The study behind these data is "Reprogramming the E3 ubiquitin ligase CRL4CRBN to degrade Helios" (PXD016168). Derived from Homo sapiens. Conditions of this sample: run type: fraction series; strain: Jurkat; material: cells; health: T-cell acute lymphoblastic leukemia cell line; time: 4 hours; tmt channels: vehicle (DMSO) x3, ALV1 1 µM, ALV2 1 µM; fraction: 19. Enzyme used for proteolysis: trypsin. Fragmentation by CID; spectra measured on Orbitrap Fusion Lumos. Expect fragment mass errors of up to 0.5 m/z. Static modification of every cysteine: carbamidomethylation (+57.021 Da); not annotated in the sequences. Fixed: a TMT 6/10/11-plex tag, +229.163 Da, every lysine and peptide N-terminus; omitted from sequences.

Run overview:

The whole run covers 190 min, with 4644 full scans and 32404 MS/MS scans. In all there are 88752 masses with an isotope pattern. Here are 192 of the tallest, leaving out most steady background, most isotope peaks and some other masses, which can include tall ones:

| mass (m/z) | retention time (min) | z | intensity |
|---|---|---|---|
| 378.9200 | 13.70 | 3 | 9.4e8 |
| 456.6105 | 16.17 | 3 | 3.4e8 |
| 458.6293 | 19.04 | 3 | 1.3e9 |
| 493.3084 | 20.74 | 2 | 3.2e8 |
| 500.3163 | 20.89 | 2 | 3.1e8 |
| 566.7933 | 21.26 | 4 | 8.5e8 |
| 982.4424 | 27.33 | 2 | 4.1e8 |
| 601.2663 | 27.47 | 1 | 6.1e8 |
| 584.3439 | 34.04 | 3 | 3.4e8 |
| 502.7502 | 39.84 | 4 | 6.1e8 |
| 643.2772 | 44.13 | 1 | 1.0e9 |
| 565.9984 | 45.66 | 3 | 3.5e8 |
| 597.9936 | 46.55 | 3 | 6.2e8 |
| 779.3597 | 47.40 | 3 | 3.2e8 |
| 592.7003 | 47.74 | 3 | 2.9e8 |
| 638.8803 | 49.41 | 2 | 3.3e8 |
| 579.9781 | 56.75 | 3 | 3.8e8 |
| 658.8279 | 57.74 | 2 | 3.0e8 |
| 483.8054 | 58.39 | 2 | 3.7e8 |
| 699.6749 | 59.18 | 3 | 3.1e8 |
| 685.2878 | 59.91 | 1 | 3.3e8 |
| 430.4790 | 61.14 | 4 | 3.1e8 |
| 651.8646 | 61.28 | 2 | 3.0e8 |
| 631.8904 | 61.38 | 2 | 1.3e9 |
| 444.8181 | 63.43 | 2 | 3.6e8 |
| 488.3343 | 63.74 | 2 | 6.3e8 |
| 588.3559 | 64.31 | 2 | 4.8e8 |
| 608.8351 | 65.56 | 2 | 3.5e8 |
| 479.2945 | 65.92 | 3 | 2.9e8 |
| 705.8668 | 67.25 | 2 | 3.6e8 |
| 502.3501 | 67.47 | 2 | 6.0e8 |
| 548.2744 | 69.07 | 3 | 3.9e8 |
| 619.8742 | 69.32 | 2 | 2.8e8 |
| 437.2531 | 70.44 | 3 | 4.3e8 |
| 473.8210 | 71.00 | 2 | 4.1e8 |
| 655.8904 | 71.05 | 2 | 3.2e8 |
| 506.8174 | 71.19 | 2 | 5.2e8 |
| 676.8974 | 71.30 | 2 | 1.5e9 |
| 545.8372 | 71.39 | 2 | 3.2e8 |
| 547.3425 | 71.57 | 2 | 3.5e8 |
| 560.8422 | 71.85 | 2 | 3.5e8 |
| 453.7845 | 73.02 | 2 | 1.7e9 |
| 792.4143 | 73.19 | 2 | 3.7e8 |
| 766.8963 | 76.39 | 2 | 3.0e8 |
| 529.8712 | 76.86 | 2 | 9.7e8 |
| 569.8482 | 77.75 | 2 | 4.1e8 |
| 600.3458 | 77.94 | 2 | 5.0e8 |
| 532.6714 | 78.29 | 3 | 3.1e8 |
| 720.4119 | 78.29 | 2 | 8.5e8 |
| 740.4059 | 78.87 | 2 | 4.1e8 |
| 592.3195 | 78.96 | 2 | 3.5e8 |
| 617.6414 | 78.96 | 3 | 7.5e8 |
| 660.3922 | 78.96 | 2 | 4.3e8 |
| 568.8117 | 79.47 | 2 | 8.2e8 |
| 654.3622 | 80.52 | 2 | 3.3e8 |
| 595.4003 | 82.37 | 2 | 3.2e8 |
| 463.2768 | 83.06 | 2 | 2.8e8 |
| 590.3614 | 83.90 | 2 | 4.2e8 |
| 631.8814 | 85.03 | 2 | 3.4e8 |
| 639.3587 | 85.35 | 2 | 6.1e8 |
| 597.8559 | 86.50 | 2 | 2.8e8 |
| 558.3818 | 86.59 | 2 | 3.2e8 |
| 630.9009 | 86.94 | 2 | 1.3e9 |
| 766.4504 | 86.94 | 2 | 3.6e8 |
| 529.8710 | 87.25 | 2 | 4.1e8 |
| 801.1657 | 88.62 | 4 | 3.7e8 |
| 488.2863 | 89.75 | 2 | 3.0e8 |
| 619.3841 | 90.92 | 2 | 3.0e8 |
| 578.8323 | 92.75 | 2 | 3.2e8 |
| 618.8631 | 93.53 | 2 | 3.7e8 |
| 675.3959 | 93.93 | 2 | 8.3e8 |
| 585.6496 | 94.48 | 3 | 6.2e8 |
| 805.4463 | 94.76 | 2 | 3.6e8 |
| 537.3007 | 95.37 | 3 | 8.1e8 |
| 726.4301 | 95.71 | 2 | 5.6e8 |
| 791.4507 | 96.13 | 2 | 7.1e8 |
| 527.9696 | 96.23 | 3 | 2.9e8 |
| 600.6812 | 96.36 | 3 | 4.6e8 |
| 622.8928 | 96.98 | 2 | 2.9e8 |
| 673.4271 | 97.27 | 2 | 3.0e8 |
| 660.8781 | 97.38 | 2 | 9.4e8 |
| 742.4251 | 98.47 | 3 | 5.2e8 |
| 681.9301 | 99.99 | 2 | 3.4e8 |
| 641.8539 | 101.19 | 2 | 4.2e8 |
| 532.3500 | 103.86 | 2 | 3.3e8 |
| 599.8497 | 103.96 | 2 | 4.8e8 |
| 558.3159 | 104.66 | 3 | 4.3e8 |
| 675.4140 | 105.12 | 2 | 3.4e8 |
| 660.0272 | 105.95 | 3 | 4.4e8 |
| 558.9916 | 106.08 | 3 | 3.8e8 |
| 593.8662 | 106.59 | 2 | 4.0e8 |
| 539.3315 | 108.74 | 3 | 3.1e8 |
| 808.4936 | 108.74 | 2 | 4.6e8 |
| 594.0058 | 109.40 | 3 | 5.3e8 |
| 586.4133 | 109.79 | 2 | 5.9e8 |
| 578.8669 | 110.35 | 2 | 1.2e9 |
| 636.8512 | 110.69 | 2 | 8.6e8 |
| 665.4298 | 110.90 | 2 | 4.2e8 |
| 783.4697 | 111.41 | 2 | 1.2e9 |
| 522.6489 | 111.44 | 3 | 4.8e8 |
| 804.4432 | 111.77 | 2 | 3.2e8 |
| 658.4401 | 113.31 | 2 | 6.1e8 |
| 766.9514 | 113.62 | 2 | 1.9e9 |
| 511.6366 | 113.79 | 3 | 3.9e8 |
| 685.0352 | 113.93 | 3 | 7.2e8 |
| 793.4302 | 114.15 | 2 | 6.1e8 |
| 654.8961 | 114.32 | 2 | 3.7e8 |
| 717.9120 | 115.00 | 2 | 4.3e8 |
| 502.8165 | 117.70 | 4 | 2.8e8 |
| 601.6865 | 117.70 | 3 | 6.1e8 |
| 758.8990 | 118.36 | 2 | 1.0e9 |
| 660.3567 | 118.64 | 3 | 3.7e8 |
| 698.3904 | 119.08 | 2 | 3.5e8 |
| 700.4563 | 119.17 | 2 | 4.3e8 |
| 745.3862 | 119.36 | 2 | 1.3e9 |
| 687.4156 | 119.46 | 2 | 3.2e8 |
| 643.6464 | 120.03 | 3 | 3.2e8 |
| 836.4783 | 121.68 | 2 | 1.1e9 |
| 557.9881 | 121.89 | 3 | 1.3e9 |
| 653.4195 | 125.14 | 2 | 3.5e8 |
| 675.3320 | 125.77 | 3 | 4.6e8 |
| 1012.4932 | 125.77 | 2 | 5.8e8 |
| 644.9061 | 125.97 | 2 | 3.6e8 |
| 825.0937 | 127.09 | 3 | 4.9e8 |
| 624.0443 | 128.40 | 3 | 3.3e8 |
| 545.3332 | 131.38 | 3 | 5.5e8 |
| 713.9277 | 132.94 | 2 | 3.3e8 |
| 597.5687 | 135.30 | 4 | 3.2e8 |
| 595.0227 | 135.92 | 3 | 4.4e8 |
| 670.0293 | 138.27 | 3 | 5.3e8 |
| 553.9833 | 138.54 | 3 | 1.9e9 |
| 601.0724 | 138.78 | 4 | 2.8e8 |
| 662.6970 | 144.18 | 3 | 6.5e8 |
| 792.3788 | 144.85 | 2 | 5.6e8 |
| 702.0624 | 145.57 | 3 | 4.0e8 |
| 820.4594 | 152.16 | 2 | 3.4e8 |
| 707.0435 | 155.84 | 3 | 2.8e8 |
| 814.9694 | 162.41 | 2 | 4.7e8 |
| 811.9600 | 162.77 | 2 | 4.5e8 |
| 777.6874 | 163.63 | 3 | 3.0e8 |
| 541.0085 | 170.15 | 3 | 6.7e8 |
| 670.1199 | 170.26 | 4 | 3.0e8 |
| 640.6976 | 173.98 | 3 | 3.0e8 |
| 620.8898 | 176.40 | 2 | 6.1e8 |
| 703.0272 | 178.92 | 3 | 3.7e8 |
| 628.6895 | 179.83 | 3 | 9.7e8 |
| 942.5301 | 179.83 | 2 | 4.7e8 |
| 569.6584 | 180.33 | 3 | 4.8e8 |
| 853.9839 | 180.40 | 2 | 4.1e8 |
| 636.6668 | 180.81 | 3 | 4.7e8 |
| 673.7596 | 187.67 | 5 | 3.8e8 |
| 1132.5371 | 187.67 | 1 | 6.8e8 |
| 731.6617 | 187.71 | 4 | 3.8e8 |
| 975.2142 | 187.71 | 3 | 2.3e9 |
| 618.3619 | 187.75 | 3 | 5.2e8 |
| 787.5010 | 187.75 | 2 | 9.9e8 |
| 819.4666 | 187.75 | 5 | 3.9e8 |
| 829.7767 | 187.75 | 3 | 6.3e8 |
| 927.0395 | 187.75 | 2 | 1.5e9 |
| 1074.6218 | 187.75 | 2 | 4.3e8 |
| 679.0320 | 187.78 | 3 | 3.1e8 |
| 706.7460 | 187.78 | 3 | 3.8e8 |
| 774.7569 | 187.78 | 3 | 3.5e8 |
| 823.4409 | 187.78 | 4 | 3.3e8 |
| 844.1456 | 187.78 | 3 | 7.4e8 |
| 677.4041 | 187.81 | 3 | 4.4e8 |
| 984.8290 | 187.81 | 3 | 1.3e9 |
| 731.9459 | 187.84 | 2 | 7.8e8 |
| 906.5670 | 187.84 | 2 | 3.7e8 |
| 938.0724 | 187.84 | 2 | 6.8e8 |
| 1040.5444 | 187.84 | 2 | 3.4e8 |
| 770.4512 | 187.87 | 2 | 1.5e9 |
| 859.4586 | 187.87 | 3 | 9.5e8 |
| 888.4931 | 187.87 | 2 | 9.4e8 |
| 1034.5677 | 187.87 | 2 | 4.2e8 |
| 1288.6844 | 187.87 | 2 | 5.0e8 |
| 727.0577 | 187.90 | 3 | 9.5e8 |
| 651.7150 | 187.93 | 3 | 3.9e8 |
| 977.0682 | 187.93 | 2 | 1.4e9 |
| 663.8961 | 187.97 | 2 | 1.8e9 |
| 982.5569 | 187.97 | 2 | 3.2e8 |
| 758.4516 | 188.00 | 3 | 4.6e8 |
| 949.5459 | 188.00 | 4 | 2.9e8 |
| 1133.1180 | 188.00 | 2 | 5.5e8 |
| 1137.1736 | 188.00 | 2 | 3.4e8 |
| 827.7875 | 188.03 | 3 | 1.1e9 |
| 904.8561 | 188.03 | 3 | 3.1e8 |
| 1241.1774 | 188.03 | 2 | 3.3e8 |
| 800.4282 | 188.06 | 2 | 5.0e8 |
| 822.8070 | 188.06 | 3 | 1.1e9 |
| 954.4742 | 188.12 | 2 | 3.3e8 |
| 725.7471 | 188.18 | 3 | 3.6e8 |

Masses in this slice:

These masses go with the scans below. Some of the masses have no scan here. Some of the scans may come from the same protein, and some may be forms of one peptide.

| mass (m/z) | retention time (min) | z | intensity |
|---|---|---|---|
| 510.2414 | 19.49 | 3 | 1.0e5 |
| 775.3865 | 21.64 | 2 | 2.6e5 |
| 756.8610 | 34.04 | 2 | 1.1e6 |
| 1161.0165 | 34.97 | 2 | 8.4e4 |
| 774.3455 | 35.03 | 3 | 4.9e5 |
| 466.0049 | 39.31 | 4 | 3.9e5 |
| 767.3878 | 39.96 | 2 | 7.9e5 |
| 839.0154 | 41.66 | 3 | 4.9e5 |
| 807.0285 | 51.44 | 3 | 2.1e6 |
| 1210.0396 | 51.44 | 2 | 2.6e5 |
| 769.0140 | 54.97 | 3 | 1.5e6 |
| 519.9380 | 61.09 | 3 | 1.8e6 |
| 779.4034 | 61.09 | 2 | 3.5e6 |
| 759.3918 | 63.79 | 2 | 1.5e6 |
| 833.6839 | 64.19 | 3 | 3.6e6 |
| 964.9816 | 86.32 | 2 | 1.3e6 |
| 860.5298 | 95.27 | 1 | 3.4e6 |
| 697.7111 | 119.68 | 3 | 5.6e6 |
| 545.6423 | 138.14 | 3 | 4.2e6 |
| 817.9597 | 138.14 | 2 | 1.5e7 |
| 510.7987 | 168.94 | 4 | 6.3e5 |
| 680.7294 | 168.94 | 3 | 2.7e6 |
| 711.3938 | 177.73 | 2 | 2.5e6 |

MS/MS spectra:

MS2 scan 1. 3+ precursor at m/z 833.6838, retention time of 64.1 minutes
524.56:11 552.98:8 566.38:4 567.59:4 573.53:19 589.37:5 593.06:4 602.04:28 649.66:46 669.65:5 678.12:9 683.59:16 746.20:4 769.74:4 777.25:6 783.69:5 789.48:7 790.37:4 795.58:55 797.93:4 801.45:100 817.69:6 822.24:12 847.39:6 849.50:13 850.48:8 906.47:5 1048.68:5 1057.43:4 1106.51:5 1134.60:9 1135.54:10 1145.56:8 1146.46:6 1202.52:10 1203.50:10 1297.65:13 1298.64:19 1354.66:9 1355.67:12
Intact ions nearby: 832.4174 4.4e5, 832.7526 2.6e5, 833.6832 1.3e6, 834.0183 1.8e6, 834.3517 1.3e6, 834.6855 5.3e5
What each peak is: 524.56 y13-H3PO4++ or y12++; 552.98 y14-H3PO4++; 566.38 y6; 573.53 y13++; 589.37 b4; 602.04 y14++; 649.66 b11++; 678.12 b12++; 683.59 y15++; 801.45 p-H3PO4+++; 847.39 y9; 849.50 b6; 850.48 b6 iso1; 906.47 b7; 1134.60 b10; 1145.56 y13; 1146.46 y13 iso1; 1202.52 y14; 1297.65 b11; 1354.66 b12
Ranking:
  NMGGPYGGGNYGPGGSGGS[+79.9663]GGYGGR (confidence 0.65)
  NMGGPYGGGNYGPGGSGGSGGY[+79.9663]GGR (confidence 0.15)
  NMGGPYGGGNYGPGGS[+79.9663]GGSGGYGGR (confidence 0.10)
Positional isomers that this scan does not fully resolve.

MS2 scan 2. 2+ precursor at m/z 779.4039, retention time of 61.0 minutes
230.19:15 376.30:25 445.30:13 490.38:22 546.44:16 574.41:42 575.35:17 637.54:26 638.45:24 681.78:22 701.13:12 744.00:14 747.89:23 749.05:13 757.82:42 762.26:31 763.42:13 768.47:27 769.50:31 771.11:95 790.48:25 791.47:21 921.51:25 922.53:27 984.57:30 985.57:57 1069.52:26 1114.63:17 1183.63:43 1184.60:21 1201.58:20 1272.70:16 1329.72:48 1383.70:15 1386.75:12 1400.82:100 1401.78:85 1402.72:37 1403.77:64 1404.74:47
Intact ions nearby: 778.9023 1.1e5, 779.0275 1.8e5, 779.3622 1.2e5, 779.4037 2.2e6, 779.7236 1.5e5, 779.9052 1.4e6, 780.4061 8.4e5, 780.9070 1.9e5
What each peak is: 376.30 y1; 445.30 b3; 490.38 y2; 546.44 a4; 574.41 b4; 575.35 b4 iso1; 637.54 y3; 768.47 y4; 790.48 b6; 921.51 b7; 984.57 y6
Ranking:
  GGTESEMFNK (confidence 0.99)

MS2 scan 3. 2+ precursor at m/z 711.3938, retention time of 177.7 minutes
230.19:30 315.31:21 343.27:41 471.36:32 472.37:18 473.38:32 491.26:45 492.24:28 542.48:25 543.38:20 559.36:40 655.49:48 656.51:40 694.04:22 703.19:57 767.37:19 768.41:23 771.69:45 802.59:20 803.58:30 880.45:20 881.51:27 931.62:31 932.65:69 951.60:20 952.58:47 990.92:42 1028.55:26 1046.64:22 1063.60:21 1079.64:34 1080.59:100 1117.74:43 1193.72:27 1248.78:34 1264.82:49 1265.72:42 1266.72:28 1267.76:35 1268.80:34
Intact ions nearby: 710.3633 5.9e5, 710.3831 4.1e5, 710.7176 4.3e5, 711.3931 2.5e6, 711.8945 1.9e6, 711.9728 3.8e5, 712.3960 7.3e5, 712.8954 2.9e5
What each peak is: 315.31 a1; 343.27 b1; 471.36 b2; 491.26 y4; 542.48 b3; 655.49 b4; 767.37 y6; 802.59 b5; 880.45 y7; 931.62 b6; 951.60 y8; 1028.55 b7-NH3; 1079.64 y9
Ranking:
  IQALFENAMR (confidence 0.99)

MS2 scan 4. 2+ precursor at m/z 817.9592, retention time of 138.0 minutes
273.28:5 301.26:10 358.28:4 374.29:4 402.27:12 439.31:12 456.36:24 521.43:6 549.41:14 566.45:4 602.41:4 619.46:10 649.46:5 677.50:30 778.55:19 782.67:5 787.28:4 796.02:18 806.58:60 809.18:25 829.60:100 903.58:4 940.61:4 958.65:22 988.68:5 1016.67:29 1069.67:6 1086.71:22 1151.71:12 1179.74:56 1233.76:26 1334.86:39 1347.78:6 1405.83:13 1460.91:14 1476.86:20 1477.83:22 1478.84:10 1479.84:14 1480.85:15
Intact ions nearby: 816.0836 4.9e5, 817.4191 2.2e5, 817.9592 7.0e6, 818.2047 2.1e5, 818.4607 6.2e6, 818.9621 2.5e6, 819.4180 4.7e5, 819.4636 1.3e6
What each peak is: 273.28 a1; 301.26 b1; 374.29 a2; 402.27 b2; 439.31 y4-NH3; 456.36 y4; 521.43 a3; 549.41 b3; 602.41 y5-NH3; 619.46 y5; 649.46 a4; 677.50 b4; 778.55 a5; 806.58 b5; 809.18 p-H2O++; 829.60 y7; 903.58 b6; 940.61 y8-H2O; 958.65 y8; 988.68 a7; 1016.67 b7; 1069.67 y9-NH3; 1086.71 y9; 1151.71 a8; 1179.74 b8; 1233.76 y10; 1334.86 y11; 1347.78 b10; 1460.91 b11
Ranking:
  ATFQEPLYPALR (confidence 0.99)

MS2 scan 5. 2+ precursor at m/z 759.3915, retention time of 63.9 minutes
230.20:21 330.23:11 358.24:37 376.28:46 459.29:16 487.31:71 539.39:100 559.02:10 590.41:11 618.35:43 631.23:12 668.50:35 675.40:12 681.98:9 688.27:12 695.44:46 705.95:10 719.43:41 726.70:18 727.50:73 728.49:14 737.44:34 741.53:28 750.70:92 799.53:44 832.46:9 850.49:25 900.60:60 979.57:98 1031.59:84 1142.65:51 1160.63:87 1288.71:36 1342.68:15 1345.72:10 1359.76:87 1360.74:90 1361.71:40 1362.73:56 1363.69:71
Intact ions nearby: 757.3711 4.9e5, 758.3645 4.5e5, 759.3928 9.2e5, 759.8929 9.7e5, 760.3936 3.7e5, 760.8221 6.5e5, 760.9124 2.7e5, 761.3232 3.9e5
What each peak is: 330.23 a1; 358.24 b1; 376.28 y1; 459.29 a2; 487.31 b2; 539.39 y2; 590.41 a3; 618.35 b3; 668.50 y3; 719.43 b4; 750.70 p-H2O++; 799.53 y4; 832.46 b5-H2O; 850.49 b5; 900.60 y5; 979.57 b6; 1031.59 y6; 1142.65 b7; 1160.63 y7
Ranking:
  QEMTMEYK (confidence 0.99)

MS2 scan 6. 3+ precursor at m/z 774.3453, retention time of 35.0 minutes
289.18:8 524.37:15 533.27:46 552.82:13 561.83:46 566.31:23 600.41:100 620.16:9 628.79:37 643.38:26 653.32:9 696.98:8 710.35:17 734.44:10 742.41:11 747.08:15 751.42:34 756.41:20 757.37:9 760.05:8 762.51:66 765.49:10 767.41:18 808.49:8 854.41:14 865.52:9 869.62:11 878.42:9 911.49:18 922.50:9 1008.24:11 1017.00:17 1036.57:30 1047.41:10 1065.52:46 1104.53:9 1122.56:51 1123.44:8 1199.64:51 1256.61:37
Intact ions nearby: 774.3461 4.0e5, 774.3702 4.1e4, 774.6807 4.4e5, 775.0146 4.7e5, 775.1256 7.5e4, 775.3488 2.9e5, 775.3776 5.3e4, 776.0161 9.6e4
What each peak is: 289.18 y3; 524.37 y13-H2O++; 533.27 y13++; 552.82 y14-H2O++; 561.83 y14++; 566.31 y6; 600.41 b10++; 628.79 b11++; 643.38 y15++; 653.32 y7; 696.98 b13-H2O++; 710.35 y8; 734.44 b14++; 751.42 b5; 767.41 y9; 808.49 b6; 854.41 y10; 865.52 b7; 869.62 b18-H2O++; 878.42 b18++; 911.49 y11; 922.50 b8; 1008.24 b21-H2O++; 1017.00 b21++; 1036.57 b9; 1065.52 y13; 1104.53 y14-H2O; 1122.56 y14; 1123.44 y14 iso1; 1199.64 b10; 1256.61 b11
Ranking:
  M[+15.9949]GGPYGGGNYGPGGSGGSGGYGGR (confidence 0.98)

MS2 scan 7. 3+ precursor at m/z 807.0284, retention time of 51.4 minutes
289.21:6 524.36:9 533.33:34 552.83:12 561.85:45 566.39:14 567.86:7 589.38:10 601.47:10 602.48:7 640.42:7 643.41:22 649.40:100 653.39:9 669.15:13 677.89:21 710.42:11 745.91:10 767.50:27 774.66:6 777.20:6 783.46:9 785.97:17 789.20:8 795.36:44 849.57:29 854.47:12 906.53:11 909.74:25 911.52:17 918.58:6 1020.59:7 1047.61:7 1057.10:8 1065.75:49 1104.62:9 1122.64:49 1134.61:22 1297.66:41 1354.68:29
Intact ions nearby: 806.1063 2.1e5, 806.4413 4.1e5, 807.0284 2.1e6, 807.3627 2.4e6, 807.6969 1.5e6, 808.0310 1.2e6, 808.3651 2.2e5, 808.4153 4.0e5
Against scan 6, the neutral mass is about 98.05 Da heavier. Recurring here: scan 6's y8, y9, y10, y11, y13++, y14, y14++ and y15++. Moved by the same mass: that scan's b5 to 849.57 (b6 here), b6 to 906.53 (b7 here), b8 to 1020.59 (b9 here), b9 to 1134.61 (b10 here), b10 to 1297.66 (b11 here).
What each peak is: 289.21 y3; 524.36 y13-H2O++; 533.33 y13++; 552.83 y14-H2O++; 561.85 y14++; 566.39 y6; 567.86 b10++; 589.38 b4; 643.41 y15++; 649.40 b11++; 653.39 y7; 669.15 b12-H2O++; 677.89 b12++; 710.42 y8; 745.91 b14-H2O++; 767.50 y9; 774.66 b15-H2O++; 783.46 b15++; 785.97 y19++; 849.57 b6; 854.47 y10; 906.53 b7; 911.52 y11; 918.58 b19-H2O++; 1020.59 b9; 1047.61 y13-H2O; 1057.10 b22-H2O++; 1065.75 y13 or b22++; 1104.62 y14-H2O; 1122.64 y14; 1134.61 b10; 1297.66 b11; 1354.68 b12
Ranking:
  NMGGPYGGGNYGPGGSGGSGGYGGR (confidence 0.99)

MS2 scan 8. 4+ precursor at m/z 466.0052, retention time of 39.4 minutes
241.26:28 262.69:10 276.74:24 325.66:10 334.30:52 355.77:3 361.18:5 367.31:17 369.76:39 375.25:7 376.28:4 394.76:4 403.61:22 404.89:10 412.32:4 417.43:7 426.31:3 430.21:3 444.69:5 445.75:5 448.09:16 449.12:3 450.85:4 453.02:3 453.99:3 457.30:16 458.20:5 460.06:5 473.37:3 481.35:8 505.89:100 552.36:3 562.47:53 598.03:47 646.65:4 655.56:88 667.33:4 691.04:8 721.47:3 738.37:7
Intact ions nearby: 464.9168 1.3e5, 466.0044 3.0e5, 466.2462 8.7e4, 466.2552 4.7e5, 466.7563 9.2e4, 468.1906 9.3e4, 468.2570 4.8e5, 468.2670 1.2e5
What each peak is: 241.26 b2++; 276.74 b3++; 334.30 b4++; 367.31 b1; 369.76 b5++; 404.89 y4++; 426.31 b6++; 481.35 b2; 505.89 y6++; 552.36 b3; 562.47 y7++; 598.03 y8++; 655.56 y9++; 667.33 b4; 691.04 y10++; 721.47 b5-NH3; 738.37 b5
Ranking:
  HNADALSDRFEK (confidence 0.99)

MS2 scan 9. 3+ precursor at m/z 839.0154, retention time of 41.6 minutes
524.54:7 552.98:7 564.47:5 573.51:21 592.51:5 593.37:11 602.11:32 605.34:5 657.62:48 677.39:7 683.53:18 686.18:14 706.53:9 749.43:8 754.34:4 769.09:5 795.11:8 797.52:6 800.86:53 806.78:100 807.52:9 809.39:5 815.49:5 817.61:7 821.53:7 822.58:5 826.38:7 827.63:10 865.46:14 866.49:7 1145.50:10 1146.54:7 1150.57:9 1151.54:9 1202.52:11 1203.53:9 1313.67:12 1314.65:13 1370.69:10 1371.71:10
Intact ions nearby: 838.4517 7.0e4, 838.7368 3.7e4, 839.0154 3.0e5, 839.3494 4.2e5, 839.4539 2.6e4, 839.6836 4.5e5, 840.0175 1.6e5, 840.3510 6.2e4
What each peak is: 552.98 y14-H3PO4++; 564.47 y13-H2O++; 573.51 y13++; 602.11 y14++; 605.34 b4; 657.62 b11++; 683.53 y15++; 686.18 b12++; 749.43 y9-H3PO4; 769.09 y17++; 797.52 y18++; 806.78 p-H3PO4+++; 865.46 b6; 866.49 b6 iso1; 1145.50 y13; 1146.54 y13 iso1; 1150.57 b10; 1202.52 y14; 1203.53 y14 iso1; 1313.67 b11; 1370.69 b12
Ranking:
  NM[+15.9949]GGPYGGGNYGPGGSGGS[+79.9663]GGYGGR (confidence 0.55)
  NM[+15.9949]GGPYGGGNYGPGGS[+79.9663]GGSGGYGGR (confidence 0.25)
  NM[+15.9949]GGPYGGGNYGPGGSGGSGGY[+79.9663]GGR (confidence 0.05)
Positional isomers that this scan does not fully resolve.

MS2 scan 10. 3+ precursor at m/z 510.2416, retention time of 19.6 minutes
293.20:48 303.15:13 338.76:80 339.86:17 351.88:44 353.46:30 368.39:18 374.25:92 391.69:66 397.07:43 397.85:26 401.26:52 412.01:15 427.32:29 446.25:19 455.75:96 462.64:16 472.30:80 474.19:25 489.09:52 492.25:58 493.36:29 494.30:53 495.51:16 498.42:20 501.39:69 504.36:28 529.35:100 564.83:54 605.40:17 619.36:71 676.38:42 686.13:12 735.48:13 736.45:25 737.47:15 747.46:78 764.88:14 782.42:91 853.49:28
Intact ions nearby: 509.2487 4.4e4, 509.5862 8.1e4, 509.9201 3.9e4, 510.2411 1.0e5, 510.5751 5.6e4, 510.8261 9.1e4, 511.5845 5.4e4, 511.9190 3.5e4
What each peak is: 374.25 b6++; 391.69 y6++; 401.26 y3; 427.32 b3-H2O or y7++; 455.75 b7++; 462.64 y8++; 472.30 y4; 504.36 p-H2O+++; 529.35 b8++; 564.83 b9++; 605.40 b4; 619.36 y5; 676.38 b5; 747.46 b6; 782.42 y6; 853.49 y7
Ranking:
  SAGCAAYM[+15.9949]APER (confidence 0.99)

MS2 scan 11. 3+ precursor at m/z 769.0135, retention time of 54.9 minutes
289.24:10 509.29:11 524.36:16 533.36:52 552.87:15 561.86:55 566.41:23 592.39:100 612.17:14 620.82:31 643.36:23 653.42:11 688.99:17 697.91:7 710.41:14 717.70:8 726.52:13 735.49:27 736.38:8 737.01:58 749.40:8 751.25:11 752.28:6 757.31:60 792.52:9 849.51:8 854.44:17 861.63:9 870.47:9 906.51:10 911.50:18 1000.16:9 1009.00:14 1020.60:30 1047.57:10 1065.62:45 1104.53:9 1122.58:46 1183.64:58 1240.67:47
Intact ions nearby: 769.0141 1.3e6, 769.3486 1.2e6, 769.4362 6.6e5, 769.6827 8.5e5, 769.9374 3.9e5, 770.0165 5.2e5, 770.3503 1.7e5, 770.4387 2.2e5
Relative to scan 6, this peptide measures about 16.00 Da lighter. Shared peaks include that scan's y8, y10, y11, y13, y13++, y14, y14++ and y15++. Shifted by that mass: that scan's b5 to 735.49, b6 to 792.52, b7 to 849.51, b8 to 906.51, b9 to 1020.60.
What each peak is: 289.24 y3; 509.29 y5; 524.36 y13-H2O++; 533.36 y13++; 552.87 y14-H2O++; 561.86 y14++; 566.41 y6; 592.39 b10++; 643.36 y15++; 653.42 y7; 688.99 b13-H2O++; 697.91 b13++; 710.41 y8; 717.70 b14-H2O++; 726.52 b14++; 735.49 b5; 736.38 b5 iso1; 749.40 y9-H2O; 757.31 y18++; 792.52 b6; 849.51 b7; 854.44 y10; 861.63 b18-H2O++; 870.47 b18++; 906.51 b8; 911.50 y11; 1000.16 b21-H2O++; 1009.00 b21++; 1020.60 b9; 1047.57 y13-H2O; 1065.62 y13; 1104.53 y14-H2O; 1122.58 y14; 1183.64 b10; 1240.67 b11
Ranking:
  MGGPYGGGNYGPGGSGGSGGYGGR (confidence 0.99)

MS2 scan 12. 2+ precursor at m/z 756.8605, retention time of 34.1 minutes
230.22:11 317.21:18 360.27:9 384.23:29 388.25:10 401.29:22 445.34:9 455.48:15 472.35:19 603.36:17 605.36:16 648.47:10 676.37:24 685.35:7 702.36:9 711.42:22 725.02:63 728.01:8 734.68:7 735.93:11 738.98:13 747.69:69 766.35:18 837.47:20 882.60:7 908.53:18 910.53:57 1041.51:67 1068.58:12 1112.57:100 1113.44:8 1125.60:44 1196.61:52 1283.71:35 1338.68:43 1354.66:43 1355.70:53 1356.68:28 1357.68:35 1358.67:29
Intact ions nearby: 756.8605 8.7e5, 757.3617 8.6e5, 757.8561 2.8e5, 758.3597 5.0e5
Against scan 10, the neutral mass is about 16.00 Da lighter. The peaks in common include that scan's b4, b5, y3 and y4. Moved by the same mass: scan 10's y5 to 603.36, y6 to 766.35, y7 to 837.47.
What each peak is: 317.21 b1; 360.27 a2; 388.25 b2; 401.29 y3; 445.34 b3; 472.35 y4; 603.36 y5; 605.36 b4; 648.47 a5; 676.37 b5; 747.69 p-H2O++; 766.35 y6; 837.47 y7; 882.60 a7; 908.53 y8; 910.53 b7; 1041.51 b8; 1068.58 y9; 1112.57 b9; 1113.44 b9 iso1; 1125.60 y10; 1196.61 y11; 1338.68 b11
Ranking:
  SAGCAAYMAPER (confidence 0.99)

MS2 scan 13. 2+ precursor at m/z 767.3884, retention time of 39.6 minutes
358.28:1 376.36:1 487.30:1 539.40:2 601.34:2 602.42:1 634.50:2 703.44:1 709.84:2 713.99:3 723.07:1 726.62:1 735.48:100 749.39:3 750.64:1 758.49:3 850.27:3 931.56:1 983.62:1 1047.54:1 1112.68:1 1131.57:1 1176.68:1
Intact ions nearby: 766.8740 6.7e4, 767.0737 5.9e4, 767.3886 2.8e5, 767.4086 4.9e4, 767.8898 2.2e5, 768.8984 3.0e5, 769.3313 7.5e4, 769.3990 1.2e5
Against scan 5, this peptide measures about 15.99 Da heavier. The peaks in common include scan 5's y1 and y2. Shifted by that mass: that scan's b4 to 735.48.
What each peak is: 376.36 y1; 539.40 y2; 735.48 b4; 758.49 p-H2O++
Ranking:
  QEM[+15.9949]TMEYK (confidence 0.50)
  QEMTM[+15.9949]EYK (confidence 0.50)
Positional isomers that this scan does not fully resolve.

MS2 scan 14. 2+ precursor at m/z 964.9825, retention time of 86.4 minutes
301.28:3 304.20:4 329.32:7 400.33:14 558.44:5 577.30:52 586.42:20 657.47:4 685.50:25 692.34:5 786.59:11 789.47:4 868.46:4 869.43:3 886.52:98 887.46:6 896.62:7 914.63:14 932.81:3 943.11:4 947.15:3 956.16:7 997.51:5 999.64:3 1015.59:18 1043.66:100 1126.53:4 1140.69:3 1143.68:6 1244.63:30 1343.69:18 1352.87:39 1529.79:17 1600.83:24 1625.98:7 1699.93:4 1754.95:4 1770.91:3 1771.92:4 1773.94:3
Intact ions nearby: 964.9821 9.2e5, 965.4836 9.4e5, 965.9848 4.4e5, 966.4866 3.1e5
What each peak is: 301.28 a1; 304.20 y2; 329.32 b1; 400.33 b2; 558.44 a3; 577.30 y5; 586.42 b3; 657.47 a4; 685.50 b4; 692.34 y6; 786.59 b5; 789.47 y7; 868.46 y8-H2O; 886.52 y8; 887.46 y8 iso1; 896.62 b6-H2O; 914.63 b6; 956.16 p-H2O++; 997.51 y9-H2O; 1015.59 y9; 1043.66 b7; 1126.53 y10-NH3; 1140.69 b8; 1143.68 y10; 1244.63 y11; 1343.69 y12; 1352.87 b10; 1529.79 y13; 1600.83 y14; 1625.98 b13; 1754.95 b14
Ranking:
  VAWVTQEPPDSGEER (confidence 0.99)

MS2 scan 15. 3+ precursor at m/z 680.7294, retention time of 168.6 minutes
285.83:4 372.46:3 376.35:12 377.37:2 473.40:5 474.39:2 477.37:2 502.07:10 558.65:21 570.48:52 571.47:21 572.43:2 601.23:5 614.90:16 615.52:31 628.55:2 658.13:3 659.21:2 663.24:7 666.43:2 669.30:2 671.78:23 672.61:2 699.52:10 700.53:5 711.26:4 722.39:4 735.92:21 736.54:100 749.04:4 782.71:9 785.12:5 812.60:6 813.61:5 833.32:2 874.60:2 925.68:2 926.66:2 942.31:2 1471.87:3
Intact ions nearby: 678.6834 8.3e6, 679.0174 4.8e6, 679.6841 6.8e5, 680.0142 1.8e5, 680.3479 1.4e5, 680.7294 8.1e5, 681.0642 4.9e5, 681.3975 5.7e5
What each peak is: 285.83 y3++; 376.35 y1; 377.37 y1 iso1; 473.40 y2; 474.39 y2 iso1; 502.07 b6++; 558.65 b7++; 570.48 y3; 571.47 y3 iso1; 614.90 b8++; 671.78 b9++; 699.52 y4; 700.53 y4 iso1; 735.92 b10++; 812.60 y5; 833.32 b12++; 874.60 b5; 925.68 y6
Ranking:
  LSCFHQLLLEPPK (confidence 0.99)

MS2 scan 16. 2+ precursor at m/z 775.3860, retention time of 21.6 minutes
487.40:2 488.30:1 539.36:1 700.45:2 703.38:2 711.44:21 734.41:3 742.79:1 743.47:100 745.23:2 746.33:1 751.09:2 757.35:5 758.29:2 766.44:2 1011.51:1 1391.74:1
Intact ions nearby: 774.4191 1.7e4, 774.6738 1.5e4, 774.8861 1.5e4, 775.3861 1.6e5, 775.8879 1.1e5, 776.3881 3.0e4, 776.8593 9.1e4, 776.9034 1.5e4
What each peak is: 539.36 y2; 1011.51 b6
Ranking:
  QEM[+15.9949]TM[+15.9949]EYK (confidence 0.90)

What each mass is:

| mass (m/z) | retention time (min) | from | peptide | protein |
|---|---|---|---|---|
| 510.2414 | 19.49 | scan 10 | SAGCAAYM[+15.9949]APER | MAP2K7 |
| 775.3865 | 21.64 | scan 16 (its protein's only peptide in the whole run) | QEM[+15.9949]TM[+15.9949]EYK | CEP63 (rests on one peptide) |
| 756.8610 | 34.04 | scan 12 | SAGCAAYMAPER | MAP2K7 |
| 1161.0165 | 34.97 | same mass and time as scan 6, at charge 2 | M[+15.9949]GGPYGGGNYGPGGSGGSGGYGGR | HNRNPA2B1 |
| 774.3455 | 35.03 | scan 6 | M[+15.9949]GGPYGGGNYGPGGSGGSGGYGGR | HNRNPA2B1 |
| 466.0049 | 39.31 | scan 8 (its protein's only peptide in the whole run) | HNADALSDRFEK | AFF4 (rests on one peptide) |
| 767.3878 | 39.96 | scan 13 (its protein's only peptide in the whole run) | QEM[+15.9949]TMEYK (site uncertain) | CEP63 (rests on one peptide) |
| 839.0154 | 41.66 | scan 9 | NM[+15.9949]GGPYGGGNYGPGGSGGS[+79.9663]GGYGGR (site uncertain) | HNRNPA2B1 |
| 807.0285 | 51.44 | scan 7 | NMGGPYGGGNYGPGGSGGSGGYGGR | HNRNPA2B1 |
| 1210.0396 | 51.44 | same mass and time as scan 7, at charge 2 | NMGGPYGGGNYGPGGSGGSGGYGGR | HNRNPA2B1 |
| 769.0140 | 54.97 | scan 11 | MGGPYGGGNYGPGGSGGSGGYGGR | HNRNPA2B1 |
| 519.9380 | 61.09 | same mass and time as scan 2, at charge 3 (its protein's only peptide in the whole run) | GGTESEMFNK | POLG (rests on one peptide) |
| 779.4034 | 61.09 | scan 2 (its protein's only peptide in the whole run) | GGTESEMFNK | POLG (rests on one peptide) |
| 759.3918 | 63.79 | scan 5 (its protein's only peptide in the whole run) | QEMTMEYK | CEP63 (rests on one peptide) |
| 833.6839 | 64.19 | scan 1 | NMGGPYGGGNYGPGGSGGS[+79.9663]GGYGGR (site uncertain) | HNRNPA2B1 |
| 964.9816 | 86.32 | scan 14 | VAWVTQEPPDSGEER | PPP6R1 |
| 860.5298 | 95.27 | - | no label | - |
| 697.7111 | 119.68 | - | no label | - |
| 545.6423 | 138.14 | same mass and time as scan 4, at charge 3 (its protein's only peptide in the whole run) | ATFQEPLYPALR | TRIM14 (rests on one peptide) |
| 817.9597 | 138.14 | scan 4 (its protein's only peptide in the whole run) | ATFQEPLYPALR | TRIM14 (rests on one peptide) |
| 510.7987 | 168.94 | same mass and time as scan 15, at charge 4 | LSCFHQLLLEPPK | PPP6R1 |
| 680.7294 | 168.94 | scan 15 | LSCFHQLLLEPPK | PPP6R1 |
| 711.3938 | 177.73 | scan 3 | IQALFENAMR | NRDE2 |

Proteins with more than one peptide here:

- Scans 1, 6, 7, 9 and 11: 2 peptides of Heterogeneous nuclear ribonucleoproteins A2/B1 (HNRNPA2B1, P22626). These scans cover residues 326-350 of its 353 residues.
- Scans 14 and 15: 2 peptides of Serine/threonine-protein phosphatase 6 regulatory subunit 1 (PPP6R1, Q9UPN7). These scans cover residues 58-72 and 324-336 of its 881 residues.